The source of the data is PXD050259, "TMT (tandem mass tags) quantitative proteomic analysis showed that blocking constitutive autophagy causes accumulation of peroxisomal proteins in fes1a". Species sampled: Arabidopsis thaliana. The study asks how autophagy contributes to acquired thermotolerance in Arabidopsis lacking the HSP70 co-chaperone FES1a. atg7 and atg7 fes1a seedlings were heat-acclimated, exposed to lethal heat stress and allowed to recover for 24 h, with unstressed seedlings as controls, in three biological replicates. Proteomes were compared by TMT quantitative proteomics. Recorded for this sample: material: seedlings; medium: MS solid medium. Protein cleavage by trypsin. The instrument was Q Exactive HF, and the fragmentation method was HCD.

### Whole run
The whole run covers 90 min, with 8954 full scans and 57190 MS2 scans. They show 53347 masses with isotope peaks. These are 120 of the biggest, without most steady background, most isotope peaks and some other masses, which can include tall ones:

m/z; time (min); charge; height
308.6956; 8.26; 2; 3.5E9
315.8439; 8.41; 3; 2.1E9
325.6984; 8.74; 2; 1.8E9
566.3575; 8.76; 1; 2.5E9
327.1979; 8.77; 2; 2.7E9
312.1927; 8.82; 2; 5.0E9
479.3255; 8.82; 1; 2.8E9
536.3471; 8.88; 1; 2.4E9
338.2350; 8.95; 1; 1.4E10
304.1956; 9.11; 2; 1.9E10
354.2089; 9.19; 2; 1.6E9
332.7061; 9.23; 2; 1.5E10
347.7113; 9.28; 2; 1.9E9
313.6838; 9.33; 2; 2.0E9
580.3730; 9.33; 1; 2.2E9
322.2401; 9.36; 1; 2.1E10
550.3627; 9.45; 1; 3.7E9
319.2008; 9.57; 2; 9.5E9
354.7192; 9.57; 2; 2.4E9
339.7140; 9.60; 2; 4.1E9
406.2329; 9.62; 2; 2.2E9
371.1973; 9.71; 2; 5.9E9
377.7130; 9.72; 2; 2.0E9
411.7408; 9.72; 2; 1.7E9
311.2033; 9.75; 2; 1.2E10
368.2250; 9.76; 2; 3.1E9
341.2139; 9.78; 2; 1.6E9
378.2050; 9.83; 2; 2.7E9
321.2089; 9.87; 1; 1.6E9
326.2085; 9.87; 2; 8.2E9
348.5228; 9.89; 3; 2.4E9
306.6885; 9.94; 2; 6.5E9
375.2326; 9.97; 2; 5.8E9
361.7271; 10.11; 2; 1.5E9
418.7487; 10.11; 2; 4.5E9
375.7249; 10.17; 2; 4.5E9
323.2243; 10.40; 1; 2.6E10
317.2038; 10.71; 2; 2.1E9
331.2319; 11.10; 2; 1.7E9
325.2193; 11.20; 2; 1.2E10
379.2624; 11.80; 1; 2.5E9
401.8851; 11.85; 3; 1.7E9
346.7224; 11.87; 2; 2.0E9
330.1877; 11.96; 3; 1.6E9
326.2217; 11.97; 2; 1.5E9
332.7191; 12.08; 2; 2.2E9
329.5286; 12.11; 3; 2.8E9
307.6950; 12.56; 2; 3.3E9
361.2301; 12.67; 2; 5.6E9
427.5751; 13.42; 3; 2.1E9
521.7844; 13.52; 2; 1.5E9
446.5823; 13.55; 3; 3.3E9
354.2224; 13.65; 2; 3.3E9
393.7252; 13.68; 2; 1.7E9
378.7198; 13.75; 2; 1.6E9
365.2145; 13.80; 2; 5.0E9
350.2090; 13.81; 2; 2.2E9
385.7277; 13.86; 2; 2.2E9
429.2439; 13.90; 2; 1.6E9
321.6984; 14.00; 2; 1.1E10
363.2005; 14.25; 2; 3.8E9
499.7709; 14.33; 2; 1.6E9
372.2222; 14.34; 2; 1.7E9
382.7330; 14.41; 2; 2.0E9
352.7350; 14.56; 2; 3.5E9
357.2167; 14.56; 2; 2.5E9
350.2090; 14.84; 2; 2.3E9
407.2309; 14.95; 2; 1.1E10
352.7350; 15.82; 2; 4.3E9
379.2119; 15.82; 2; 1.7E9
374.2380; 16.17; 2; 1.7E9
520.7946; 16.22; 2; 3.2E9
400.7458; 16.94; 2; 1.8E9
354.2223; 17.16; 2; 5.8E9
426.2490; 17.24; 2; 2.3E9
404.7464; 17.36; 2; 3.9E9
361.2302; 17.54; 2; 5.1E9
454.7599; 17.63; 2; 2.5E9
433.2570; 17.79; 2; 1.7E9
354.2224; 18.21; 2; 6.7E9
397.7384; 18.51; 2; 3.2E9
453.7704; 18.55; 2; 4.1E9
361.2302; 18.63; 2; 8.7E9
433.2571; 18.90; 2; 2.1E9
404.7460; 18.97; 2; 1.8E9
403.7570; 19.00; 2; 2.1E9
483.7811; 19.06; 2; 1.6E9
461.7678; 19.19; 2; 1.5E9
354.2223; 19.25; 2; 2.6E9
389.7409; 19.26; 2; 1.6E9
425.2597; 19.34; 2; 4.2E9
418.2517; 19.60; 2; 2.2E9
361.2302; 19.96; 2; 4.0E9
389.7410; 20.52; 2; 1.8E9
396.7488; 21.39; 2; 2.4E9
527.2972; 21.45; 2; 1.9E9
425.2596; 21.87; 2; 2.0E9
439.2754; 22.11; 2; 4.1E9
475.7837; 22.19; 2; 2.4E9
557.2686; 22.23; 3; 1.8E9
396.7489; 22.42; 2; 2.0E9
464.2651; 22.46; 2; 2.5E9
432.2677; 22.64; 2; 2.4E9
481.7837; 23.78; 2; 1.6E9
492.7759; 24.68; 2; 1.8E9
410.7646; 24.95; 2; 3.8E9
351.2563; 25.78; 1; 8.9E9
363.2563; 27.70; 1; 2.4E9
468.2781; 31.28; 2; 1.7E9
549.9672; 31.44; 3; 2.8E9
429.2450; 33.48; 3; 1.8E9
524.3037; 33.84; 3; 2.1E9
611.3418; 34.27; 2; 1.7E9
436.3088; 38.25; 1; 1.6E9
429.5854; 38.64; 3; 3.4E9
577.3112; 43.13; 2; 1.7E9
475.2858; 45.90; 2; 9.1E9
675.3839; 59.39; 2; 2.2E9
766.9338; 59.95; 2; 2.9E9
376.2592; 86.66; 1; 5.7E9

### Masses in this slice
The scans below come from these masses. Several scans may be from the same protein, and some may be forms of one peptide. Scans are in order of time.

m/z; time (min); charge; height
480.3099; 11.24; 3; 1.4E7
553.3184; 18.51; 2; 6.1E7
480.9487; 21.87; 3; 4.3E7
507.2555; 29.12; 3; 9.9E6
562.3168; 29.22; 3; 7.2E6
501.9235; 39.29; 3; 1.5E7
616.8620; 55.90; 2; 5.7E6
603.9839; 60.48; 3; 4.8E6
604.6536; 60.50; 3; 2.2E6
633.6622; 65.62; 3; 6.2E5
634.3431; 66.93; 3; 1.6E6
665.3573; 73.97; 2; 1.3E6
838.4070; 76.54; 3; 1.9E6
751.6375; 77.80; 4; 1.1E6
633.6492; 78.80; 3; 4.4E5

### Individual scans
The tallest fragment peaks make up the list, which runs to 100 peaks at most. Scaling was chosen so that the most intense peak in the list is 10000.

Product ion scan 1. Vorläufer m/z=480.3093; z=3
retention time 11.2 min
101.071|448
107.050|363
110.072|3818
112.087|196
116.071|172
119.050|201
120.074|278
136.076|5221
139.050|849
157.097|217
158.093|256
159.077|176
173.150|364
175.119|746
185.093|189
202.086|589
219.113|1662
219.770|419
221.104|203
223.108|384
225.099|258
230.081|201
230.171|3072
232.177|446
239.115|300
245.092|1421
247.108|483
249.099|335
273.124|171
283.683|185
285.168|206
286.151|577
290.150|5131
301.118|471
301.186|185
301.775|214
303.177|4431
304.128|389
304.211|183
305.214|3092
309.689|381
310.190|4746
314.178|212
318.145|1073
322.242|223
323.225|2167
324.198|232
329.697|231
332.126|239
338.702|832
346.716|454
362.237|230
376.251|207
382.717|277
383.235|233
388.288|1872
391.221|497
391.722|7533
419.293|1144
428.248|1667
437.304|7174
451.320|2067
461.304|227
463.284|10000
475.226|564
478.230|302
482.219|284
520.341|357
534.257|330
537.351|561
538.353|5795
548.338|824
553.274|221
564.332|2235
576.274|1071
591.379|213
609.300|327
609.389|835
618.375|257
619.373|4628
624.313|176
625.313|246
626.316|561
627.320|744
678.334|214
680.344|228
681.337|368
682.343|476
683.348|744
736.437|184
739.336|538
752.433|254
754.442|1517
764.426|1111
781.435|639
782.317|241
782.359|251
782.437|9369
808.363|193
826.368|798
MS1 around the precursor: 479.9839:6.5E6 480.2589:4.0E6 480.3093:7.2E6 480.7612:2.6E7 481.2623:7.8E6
Fragment ions: -
Candidate peptides: unknown

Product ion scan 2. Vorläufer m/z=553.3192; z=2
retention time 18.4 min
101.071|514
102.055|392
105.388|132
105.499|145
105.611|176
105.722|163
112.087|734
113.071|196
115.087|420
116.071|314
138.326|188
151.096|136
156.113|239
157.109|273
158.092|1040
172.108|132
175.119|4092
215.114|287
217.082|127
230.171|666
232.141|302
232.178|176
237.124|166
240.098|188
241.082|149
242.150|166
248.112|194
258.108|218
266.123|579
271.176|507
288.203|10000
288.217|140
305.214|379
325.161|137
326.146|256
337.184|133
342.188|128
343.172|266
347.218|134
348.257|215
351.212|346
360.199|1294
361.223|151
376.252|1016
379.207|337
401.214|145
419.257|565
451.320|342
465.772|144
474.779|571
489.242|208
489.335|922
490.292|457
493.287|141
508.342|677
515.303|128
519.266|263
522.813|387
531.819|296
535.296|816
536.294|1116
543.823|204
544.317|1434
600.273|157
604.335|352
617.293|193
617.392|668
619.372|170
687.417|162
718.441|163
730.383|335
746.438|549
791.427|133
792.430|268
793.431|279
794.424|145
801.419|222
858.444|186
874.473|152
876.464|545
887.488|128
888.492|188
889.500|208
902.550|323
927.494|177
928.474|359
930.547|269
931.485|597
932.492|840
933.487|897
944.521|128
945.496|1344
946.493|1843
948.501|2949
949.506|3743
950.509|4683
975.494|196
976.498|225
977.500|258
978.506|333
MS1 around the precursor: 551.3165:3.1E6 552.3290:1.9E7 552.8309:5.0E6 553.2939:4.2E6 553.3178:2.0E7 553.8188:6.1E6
Fragment ions:
175.119	y1
232.141	y2
360.199	y3
489.242	y4
730.383	y6
376.252	b1
489.335	b2
617.392	b3
746.438	b4
157.109	y1-H2O
158.092	y1-NH3
215.114	y2-NH3
342.188	y3-H2O
343.172	y3-NH3
600.273	y5-NH3
348.257	a1
718.441	a4
544.317	prec-H2O^2
101.071	Imm-Q
102.055	Imm-E
112.087	Imm-R-NH3
305.214	tag ion
Candidate peptides:
#1 [TMTpro]-AIQEQGR 0.99
From: Syntaxin-132 (SYP132, Q8VZU2) (or a close relative)

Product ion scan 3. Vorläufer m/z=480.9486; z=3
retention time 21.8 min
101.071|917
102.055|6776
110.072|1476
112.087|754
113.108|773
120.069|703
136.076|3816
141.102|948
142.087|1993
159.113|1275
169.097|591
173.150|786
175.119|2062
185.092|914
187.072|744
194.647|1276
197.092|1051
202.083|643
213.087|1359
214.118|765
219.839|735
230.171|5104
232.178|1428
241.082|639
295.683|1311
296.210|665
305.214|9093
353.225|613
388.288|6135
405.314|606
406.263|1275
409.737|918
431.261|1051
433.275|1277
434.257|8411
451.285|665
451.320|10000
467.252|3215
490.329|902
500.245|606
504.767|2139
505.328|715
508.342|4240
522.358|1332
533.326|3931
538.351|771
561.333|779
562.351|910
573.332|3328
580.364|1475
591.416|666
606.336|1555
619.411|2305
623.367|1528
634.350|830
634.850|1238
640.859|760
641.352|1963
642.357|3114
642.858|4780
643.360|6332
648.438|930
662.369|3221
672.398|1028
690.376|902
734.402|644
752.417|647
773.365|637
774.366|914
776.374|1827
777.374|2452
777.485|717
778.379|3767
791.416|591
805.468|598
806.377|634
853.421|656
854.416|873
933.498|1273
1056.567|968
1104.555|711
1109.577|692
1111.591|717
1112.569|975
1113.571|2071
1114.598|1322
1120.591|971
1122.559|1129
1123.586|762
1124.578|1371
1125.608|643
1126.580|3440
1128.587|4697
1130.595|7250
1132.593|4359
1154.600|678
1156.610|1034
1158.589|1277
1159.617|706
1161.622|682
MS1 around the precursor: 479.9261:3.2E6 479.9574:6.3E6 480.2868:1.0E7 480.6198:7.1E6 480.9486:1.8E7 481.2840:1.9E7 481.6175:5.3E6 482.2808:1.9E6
Fragment ions:
451.320	y1
508.342	y2
623.367	y3
752.417	y4
434.257	b1
295.683	b2^2
409.737	b4^2
933.498	b5
467.252	b5^2
490.329	y2-H2O
734.402	y4-H2O
573.332	b2-NH3
672.398	b3-NH3
406.263	a1
500.245	internal RVED
102.055	Imm-E
112.087	Imm-R-NH3
305.214	tag ion
Candidate peptides:
#1 [TMTpro]-ERVEDGK[TMTpro] 0.99
From: Photosynthetic NDH subunit of lumenal location 1, chloroplastic (PNSL1, O80634)

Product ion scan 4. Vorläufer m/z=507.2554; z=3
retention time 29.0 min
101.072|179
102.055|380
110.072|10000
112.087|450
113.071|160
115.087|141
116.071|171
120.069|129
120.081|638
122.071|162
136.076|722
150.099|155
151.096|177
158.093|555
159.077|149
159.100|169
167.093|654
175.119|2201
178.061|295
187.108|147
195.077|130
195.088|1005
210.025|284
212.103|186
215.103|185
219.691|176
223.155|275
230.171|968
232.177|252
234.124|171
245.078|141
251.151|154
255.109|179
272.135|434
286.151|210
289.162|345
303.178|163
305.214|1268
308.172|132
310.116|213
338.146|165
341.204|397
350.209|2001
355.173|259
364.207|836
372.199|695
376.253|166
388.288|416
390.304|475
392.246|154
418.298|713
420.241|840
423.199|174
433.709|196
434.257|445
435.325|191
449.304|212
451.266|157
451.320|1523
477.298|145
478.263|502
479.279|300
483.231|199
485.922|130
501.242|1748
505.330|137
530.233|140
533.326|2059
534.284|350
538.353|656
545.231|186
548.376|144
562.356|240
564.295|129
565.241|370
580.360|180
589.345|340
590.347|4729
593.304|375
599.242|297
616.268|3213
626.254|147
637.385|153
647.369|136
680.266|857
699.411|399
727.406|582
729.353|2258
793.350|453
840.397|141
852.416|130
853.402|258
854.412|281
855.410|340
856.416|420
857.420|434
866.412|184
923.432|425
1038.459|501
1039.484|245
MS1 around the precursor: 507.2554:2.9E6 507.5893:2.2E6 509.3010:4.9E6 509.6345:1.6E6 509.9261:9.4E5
Fragment ions:
175.119	y1
289.162	y2
565.241	y4
680.266	y5
793.350	y6
418.298	b1
533.326	b2
590.347	b3
727.406	b4
364.207	b4^2
478.263	b6^2
158.093	y1-NH3
272.135	y2-NH3
372.199	y3-CH4SO
501.242	y4-CH4SO
616.268	y5-CH4SO
729.353	y6-CH4SO
866.412	y7-CH4SO
923.432	y8-CH4SO
1038.459	y9-CH4SO
390.304	a1
505.330	a2
562.356	a3
699.411	a4
485.922	prec-CH4SO^3
167.093	internal GH-CO
195.088	internal GH
223.155	internal HI-CO
245.078	internal DE
251.151	internal HI
308.172	internal GHI
310.116	internal DGH
423.199	internal DGHI
102.055	Imm-E
110.072	Imm-H
112.087	Imm-R-NH3
305.214	tag ion
Candidate peptides:
#1 [TMTpro]-IDGHIDEM[Oxidation]NR 0.99
From: COP9 signalosome complex subunit 2 (CSN2, Q8W207)

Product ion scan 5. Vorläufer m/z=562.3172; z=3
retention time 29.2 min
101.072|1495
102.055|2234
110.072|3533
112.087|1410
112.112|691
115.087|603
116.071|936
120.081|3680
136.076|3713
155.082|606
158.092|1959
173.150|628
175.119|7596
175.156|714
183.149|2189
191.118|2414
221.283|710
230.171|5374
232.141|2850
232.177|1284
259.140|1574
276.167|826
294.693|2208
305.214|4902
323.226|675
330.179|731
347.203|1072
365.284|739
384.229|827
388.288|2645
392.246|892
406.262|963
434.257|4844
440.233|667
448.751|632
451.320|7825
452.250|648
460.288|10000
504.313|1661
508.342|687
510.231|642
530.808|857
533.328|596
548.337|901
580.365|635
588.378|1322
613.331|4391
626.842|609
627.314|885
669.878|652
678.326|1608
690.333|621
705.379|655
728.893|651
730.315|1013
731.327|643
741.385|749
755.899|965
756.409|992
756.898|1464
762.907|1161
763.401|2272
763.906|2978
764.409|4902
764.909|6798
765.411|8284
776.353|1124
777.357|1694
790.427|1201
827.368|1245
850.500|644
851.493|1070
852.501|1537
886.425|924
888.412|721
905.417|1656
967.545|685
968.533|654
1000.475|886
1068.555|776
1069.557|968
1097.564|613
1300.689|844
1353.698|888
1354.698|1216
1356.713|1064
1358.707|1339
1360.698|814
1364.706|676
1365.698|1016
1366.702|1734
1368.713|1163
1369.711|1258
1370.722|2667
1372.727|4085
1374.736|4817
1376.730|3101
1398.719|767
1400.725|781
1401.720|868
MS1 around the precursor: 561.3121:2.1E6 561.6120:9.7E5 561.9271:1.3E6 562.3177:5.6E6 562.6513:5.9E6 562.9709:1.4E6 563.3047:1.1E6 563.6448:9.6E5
Fragment ions:
175.119	y1
276.167	y2
347.203	y3
460.288	y4
504.313	y6^2
434.257	b1
678.326	b3
613.331	b5^2
669.878	b6^2
158.092	y1-NH3
259.140	y2-NH3
330.179	y3-NH3
406.262	a1
102.055	Imm-E
112.087	Imm-R-NH3
305.214	tag ion
Candidate peptides:
#1 [TMTpro]-EEDK[TMTpro]DIATR 0.99
From: Phosphoglycerate mutase-like protein 2 (At1g58280, F4IBB2)

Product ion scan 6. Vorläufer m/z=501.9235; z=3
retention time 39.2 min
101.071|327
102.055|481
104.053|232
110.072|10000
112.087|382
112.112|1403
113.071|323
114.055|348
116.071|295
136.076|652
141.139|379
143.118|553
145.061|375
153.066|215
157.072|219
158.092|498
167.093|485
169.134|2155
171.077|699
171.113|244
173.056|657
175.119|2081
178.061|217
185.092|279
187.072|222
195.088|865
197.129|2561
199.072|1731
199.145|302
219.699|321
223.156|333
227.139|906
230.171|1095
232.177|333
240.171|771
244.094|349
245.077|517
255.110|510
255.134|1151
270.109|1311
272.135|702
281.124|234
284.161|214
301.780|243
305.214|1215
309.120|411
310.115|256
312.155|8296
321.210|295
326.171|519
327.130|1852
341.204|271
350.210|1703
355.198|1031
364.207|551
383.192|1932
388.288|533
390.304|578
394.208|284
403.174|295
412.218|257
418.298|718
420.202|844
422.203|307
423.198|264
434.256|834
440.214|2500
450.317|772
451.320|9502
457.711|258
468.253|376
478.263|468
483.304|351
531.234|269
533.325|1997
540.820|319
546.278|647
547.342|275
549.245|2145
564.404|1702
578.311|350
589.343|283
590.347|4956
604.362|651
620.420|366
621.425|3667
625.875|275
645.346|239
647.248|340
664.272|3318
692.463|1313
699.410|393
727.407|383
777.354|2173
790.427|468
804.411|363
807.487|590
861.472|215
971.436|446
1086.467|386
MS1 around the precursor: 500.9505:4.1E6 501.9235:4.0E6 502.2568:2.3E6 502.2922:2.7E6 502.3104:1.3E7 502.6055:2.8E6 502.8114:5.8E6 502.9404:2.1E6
Relative to scan 4, this peptide measures about 16.00 Da lighter. Recurring here: that scan's b1, b2, b3, b4, b4^2, b6^2 and y1. Shifted by that mass: that scan's y4 to 549.245, y5 to 664.272, y6 to 777.354.
Fragment ions:
175.119	y1
420.202	y3
549.245	y4
664.272	y5
777.354	y6
457.711	y7^2
971.436	y8
1086.467	y9
418.298	b1
533.325	b2
590.347	b3
727.407	b4
364.207	b4^2
478.263	b6^2
158.092	y1-NH3
272.135	y2-NH3
403.174	y3-NH3
531.234	y4-H2O
647.248	y5-NH3
355.198	b4-H2O^2
390.304	a1
699.410	a4
310.115	internal DGH
423.198	internal DGHI
102.055	Imm-E
104.053	Imm-M
110.072	Imm-H
112.087	Imm-R-NH3
305.214	tag ion
Candidate peptides:
#1 [TMTpro]-IDGHIDEMNR 0.99
From: COP9 signalosome complex subunit 2 (CSN2, Q8W207)
Probable co-eluting peptide: [TMTpro]-EIGADAVYAHR (3+), giving y4 546.278, b2 547.342, b3 604.362, y5 645.346, b5 790.427

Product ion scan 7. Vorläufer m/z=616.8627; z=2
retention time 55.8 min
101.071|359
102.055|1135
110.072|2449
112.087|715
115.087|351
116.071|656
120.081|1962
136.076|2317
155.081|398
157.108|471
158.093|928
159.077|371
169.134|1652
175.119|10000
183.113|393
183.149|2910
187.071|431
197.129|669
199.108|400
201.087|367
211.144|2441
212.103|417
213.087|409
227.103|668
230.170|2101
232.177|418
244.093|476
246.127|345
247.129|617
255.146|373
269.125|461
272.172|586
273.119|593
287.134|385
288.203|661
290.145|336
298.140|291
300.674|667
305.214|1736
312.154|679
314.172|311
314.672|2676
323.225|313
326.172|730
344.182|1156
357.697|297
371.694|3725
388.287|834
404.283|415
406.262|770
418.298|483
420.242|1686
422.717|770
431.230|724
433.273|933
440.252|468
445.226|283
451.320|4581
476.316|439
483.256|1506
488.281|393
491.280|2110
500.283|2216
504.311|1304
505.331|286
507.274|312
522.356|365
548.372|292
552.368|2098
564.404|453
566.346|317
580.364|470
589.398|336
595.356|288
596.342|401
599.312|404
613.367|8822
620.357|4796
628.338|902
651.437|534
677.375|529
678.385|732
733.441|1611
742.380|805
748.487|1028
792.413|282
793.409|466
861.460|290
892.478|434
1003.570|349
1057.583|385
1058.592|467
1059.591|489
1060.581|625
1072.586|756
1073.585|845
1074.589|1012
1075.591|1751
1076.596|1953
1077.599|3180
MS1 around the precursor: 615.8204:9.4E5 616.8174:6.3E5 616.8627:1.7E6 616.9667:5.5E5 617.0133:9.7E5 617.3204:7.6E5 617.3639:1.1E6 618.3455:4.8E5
Fragment ions:
175.119	y1
290.145	y2
500.283	y4
613.367	y5
406.262	b1
505.331	b2
620.357	b3
733.441	b4
157.108	y1-H2O
158.093	y1-NH3
273.119	y2-NH3
483.256	y4-NH3
595.356	y5-H2O
596.342	y5-NH3
326.172	internal DIP
112.087	Imm-R-NH3
305.214	tag ion
Candidate peptides:
#1 [TMTpro]-TVDIPLDR 0.95
From: Secretory carrier-associated membrane protein 3 (SCAMP3, Q9M5P2) (or a close relative)

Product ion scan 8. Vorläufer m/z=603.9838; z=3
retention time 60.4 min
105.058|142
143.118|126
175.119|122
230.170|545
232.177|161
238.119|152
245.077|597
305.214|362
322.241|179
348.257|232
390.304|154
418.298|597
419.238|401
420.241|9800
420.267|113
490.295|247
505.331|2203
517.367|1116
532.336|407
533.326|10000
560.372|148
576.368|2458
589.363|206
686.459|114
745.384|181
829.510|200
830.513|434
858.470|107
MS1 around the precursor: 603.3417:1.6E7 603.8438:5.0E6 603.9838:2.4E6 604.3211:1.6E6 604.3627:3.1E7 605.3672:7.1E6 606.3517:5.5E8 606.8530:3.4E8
Fragment ions:
175.119	y1
745.384	y6
858.470	y7
490.295	b2
589.363	b3
305.214	tag ion
Candidate peptides:
#1 [TMTpro]-GQVM[Oxidation]DTLAEIQER 0.90
From: Syntaxin-132 (SYP132, Q8VZU2)

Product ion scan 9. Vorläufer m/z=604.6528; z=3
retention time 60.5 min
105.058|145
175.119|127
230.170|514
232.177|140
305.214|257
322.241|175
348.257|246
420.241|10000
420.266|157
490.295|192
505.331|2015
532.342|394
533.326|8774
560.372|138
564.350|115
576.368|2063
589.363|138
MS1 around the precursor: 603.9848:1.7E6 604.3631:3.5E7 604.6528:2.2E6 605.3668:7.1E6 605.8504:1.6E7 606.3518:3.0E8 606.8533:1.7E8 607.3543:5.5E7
Fragment ions:
175.119	y1
490.295	b2
589.363	b3
305.214	tag ion
Candidate peptides:
#1 [TMTpro]-GQVM[Oxidation]DTLAEIQER at M+2 0.45
From: Syntaxin-132 (SYP132, Q8VZU2), if the peptide is right

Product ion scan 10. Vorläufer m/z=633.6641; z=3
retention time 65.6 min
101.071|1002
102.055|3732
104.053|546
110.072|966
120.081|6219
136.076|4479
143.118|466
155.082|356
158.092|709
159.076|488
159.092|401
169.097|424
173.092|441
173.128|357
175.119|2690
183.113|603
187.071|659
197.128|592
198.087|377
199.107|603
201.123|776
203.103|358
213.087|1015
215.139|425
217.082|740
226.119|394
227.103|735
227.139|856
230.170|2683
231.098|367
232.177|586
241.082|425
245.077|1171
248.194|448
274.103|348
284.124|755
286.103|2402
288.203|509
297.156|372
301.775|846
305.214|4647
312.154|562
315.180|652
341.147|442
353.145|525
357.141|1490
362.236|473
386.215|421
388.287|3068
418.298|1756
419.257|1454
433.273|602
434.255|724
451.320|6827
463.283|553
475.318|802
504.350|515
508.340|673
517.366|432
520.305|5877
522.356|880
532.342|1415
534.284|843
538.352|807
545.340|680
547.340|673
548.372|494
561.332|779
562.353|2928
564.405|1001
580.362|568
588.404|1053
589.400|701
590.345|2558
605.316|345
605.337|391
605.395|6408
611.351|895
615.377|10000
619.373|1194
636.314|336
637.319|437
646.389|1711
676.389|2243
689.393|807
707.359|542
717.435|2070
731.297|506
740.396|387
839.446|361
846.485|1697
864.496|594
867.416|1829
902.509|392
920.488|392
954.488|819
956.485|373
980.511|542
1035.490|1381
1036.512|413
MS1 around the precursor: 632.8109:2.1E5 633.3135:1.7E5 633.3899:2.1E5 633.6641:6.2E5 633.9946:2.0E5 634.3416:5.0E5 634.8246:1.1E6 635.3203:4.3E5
Fragment ions:
175.119	y1
288.203	y2
545.340	y5
646.389	y6
864.496	y8
419.257	b1
532.342	b2
619.373	b3
676.389	b4
1035.490	b7
158.092	y1-NH3
315.180	y6-NH3^2
846.485	y8-H2O
504.350	a2
274.103	internal SGE
102.055	Imm-E
120.081	Imm-F
305.214	tag ion
Candidate peptides:
#1 [TMTpro]-NLSGEDDFATGTVLR 0.99
From: Transcription termination factor MTERF8, chloroplastic (MTERF8, Q9FK23)

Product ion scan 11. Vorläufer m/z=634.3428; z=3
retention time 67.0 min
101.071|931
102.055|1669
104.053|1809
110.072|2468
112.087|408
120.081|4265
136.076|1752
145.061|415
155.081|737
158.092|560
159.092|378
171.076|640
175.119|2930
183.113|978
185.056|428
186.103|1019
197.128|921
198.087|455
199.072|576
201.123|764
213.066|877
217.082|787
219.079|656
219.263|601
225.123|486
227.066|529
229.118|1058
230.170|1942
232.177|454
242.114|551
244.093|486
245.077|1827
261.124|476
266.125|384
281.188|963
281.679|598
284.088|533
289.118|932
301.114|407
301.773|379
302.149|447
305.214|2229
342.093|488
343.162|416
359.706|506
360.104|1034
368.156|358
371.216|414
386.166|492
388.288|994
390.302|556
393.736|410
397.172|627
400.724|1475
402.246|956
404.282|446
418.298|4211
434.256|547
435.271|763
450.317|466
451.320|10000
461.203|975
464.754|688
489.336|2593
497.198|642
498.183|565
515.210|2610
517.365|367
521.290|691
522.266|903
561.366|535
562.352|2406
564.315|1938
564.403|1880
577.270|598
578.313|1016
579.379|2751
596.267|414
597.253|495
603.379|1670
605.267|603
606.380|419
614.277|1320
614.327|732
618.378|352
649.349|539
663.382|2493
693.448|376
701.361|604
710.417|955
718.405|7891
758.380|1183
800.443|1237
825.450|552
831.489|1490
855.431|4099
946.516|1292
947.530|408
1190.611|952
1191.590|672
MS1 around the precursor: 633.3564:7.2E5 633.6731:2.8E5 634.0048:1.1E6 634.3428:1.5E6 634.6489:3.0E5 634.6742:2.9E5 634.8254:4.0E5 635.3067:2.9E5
Fragment ions: -
Candidate peptides: no confident match

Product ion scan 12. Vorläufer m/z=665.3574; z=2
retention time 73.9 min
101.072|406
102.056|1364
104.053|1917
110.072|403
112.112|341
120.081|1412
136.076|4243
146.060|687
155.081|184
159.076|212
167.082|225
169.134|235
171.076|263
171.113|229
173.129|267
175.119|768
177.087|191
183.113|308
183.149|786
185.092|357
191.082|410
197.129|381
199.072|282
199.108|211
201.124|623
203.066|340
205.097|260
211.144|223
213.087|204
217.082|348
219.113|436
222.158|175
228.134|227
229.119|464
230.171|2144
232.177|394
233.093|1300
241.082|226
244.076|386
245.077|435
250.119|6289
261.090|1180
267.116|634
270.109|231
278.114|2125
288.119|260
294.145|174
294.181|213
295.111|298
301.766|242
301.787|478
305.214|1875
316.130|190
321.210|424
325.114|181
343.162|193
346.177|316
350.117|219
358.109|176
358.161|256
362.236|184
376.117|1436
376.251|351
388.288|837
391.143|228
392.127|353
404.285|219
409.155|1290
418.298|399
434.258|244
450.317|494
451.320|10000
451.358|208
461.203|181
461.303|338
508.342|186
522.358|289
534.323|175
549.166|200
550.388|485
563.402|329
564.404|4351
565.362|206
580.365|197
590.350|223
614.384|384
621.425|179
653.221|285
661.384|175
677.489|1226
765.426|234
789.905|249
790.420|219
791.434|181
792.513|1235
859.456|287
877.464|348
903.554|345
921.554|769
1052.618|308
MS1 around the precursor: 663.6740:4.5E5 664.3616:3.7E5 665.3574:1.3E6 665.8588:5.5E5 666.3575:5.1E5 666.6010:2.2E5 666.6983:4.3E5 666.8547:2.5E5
Fragment ions:
451.320	y1
564.404	y2
677.489	y3
792.513	y4
921.554	y5
278.114	b2
409.155	b3
653.221	b5
903.554	y5-H2O
261.090	b2-NH3
391.143	b3-H2O
392.127	b3-NH3
250.119	a2
201.124	internal DL-CO
217.082	internal ED-CO
229.119	internal DL
245.077	internal ED
267.116	internal YM-CO
295.111	internal YM
358.109	internal MED-H2O
358.161	internal EDL
376.117	internal MED
102.056	Imm-E
104.053	Imm-M
136.076	Imm-Y
305.214	tag ion
Candidate peptides:
#1 NYMEDLLK[TMTpro] 0.99
From: COP9 signalosome complex subunit 2 (CSN2, Q8W207)

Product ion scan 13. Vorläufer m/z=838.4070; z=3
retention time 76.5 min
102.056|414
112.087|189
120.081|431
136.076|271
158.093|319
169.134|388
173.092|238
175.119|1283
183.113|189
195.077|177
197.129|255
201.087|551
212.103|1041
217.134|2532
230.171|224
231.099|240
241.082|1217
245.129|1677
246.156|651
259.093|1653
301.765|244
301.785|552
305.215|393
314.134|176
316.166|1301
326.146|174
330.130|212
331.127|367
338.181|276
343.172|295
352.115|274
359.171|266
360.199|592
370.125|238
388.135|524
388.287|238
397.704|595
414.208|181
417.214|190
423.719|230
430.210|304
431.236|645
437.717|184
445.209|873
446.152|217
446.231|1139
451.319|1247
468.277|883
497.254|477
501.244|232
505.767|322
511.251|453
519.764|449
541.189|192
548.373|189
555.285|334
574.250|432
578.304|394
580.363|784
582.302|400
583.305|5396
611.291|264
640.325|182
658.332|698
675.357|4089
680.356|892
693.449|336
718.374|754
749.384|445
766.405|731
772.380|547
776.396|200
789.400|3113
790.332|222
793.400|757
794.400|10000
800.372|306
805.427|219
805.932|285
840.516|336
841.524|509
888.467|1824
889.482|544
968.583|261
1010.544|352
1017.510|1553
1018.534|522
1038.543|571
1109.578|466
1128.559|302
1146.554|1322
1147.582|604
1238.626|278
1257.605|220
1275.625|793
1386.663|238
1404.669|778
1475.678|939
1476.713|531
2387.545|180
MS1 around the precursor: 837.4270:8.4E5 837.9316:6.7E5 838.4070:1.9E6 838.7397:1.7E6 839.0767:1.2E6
Fragment ions:
175.119	y1
246.156	y2
360.199	y3
431.236	y4
578.304	y5
675.357	y6
338.181	y6^2
789.400	y7
888.467	y8
1017.510	y9
1146.554	y10
1475.678	y13
468.277	b1
583.305	b2
680.356	b3
794.400	b4
158.093	y1-NH3
343.172	y3-NH3
414.208	y4-NH3
658.332	y6-NH3
772.380	y7-NH3
776.396	b4-H2O
766.405	a4
173.092	internal AE-CO
201.087	internal AE
212.103	internal PN
217.134	internal PF-CO
231.099	internal EE-CO
241.082	internal EE-H2O
245.129	internal PF
259.093	internal EE
316.166	internal PFA
330.130	internal AEE
359.171	internal NPF
370.125	internal EEE-H2O
388.135	internal EEE
430.210	internal NPFA
445.209	internal PFAE
501.244	internal PFANA
574.250	internal PFAEE
102.056	Imm-E
112.087	Imm-R-NH3
120.081	Imm-F
136.076	Imm-Y
305.215	tag ion
Candidate peptides:
#1 [TMTpro]-YDPNPFAEEEEVNPFANAR 0.90
From: Secretory carrier-associated membrane protein 3 (SCAMP3, Q9M5P2)

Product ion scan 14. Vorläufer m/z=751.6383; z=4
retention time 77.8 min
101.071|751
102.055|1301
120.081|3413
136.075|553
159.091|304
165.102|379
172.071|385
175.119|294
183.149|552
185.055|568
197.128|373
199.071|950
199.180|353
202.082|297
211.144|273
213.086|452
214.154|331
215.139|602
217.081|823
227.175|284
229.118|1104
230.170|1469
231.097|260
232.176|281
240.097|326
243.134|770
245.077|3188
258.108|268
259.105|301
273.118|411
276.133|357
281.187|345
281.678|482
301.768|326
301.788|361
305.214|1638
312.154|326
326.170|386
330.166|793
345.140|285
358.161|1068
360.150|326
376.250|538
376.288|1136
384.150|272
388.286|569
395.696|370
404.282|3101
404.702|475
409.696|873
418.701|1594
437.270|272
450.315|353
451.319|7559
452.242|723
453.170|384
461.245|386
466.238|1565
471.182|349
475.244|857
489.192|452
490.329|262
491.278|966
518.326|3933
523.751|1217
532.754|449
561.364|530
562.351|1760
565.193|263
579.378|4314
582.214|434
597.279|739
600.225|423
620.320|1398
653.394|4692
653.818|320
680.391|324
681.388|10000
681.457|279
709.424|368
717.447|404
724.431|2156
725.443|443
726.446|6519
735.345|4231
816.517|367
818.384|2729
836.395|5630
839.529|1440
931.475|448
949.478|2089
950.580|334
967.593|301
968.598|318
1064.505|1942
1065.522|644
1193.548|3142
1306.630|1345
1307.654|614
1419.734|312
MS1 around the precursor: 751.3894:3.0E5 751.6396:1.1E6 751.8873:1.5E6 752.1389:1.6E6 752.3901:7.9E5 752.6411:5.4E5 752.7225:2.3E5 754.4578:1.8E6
Fragment ions:
451.319	y1
579.378	y2
726.446	y3
839.529	y4
967.593	y5
376.250	b1
491.278	b2
620.320	b3
735.345	b4
836.395	b5
949.478	b6
1064.505	b7
1193.548	b8
1306.630	b9
561.364	y2-H2O
562.351	y2-NH3
281.678	y2-NH3^2
709.424	y3-NH3
818.384	b5-H2O
931.475	b6-H2O
172.071	internal GN
197.128	internal TI-H2O
199.071	internal DT-H2O
199.180	internal LI-CO
202.082	internal NS
213.086	internal ET-H2O
215.139	internal TI
217.081	internal DT
227.175	internal LI
229.118	internal ID
231.097	internal ET
240.097	internal EQ-H2O
243.134	internal EL
245.077	internal DE
258.108	internal EQ
259.105	internal GNS
273.118	internal TGN
276.133	internal FQ
312.154	internal DTI-H2O
330.166	internal DTI
345.140	internal SEQ
358.161	internal IDE
360.150	internal TGNS
101.071	Imm-Q
102.055	Imm-E
120.081	Imm-F
305.214	tag ion
968.598	y5 M+1
Candidate peptides:
#1 [TMTpro]-ADEDTIDELIETGNSEQIFQK[TMTpro] 0.99
From: Syntaxin-132 (SYP132, Q8VZU2)

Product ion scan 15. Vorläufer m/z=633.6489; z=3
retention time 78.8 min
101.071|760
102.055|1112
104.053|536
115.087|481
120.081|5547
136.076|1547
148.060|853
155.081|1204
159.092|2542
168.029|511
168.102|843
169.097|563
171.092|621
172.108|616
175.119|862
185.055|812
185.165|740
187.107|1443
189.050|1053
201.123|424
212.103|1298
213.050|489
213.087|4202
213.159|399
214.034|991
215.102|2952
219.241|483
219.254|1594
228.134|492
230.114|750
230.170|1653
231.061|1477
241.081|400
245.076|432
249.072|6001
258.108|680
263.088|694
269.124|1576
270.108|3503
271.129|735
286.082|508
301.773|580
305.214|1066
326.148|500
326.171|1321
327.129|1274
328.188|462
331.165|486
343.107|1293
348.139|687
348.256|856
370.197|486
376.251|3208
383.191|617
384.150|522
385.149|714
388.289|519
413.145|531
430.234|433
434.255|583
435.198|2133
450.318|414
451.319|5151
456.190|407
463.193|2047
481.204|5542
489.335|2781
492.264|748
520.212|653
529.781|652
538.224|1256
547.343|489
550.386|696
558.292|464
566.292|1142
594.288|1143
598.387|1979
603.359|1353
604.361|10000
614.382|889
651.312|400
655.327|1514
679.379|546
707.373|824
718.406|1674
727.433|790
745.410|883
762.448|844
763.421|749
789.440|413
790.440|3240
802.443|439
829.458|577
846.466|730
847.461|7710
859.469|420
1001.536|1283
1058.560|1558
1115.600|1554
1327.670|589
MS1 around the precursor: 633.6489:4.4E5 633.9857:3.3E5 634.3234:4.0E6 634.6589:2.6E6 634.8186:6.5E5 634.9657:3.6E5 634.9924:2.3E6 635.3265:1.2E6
Fragment ions:
451.319	y1
598.387	y2
745.410	y3
802.443	y4
434.255	b1
594.288	b2
651.312	b3
566.292	a2
102.055	Imm-E
104.053	Imm-M
120.081	Imm-F
305.214	tag ion
Candidate peptides:
#1 [TMTpro]-EC[Carbamidomethyl]GFDSPGM[Oxidation]FK[TMTpro] 0.70
From: Transcription termination factor MTERF8, chloroplastic (MTERF8, Q9FK23), if the peptide is right

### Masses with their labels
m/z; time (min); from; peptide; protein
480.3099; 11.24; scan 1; no label; -
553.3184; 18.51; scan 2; [TMTpro]-AIQEQGR; SYP132 (or a close relative)
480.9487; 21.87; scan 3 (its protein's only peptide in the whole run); [TMTpro]-ERVEDGK[TMTpro]; PNSL1 (rests on one peptide)
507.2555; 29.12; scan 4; [TMTpro]-IDGHIDEM[Oxidation]NR; CSN2
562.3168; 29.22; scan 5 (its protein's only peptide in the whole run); [TMTpro]-EEDK[TMTpro]DIATR; At1g58280 (rests on one peptide)
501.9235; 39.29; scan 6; [TMTpro]-IDGHIDEMNR; CSN2
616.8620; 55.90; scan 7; [TMTpro]-TVDIPLDR; SCAMP3 (or a close relative)
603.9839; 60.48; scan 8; [TMTpro]-GQVM[Oxidation]DTLAEIQER; SYP132
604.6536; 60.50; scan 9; [TMTpro]-GQVM[Oxidation]DTLAEIQER at M+2 (only a guess); SYP132, if the peptide is right
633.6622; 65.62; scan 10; [TMTpro]-NLSGEDDFATGTVLR; MTERF8
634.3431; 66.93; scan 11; no label; -
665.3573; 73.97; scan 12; NYMEDLLK[TMTpro]; CSN2
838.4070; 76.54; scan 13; [TMTpro]-YDPNPFAEEEEVNPFANAR; SCAMP3
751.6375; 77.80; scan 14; [TMTpro]-ADEDTIDELIETGNSEQIFQK[TMTpro]; SYP132
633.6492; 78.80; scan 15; [TMTpro]-EC[Carbamidomethyl]GFDSPGM[Oxidation]FK[TMTpro] (uncertain); MTERF8, if the peptide is right

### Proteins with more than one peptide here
- Scans 2, 8 and 14: 3 peptides of Syntaxin-132 (SYP132, Q8VZU2). These scans cover residues 170-210 of its 304 residues. 1 of the peptides could also come from a close relative. Scan 9 may belong here too.
- Scans 4, 6 and 12: 2 peptides of COP9 signalosome complex subunit 2 (CSN2, Q8W207). These scans cover residues 341-348 and 394-403 of its 439 residues.
- Scans 7 and 13: 2 peptides of Secretory carrier-associated membrane protein 3 (SCAMP3, Q9M5P2). These scans cover residues 5-23 and 48-55 of its 289 residues. 1 of the peptides could also come from a close relative.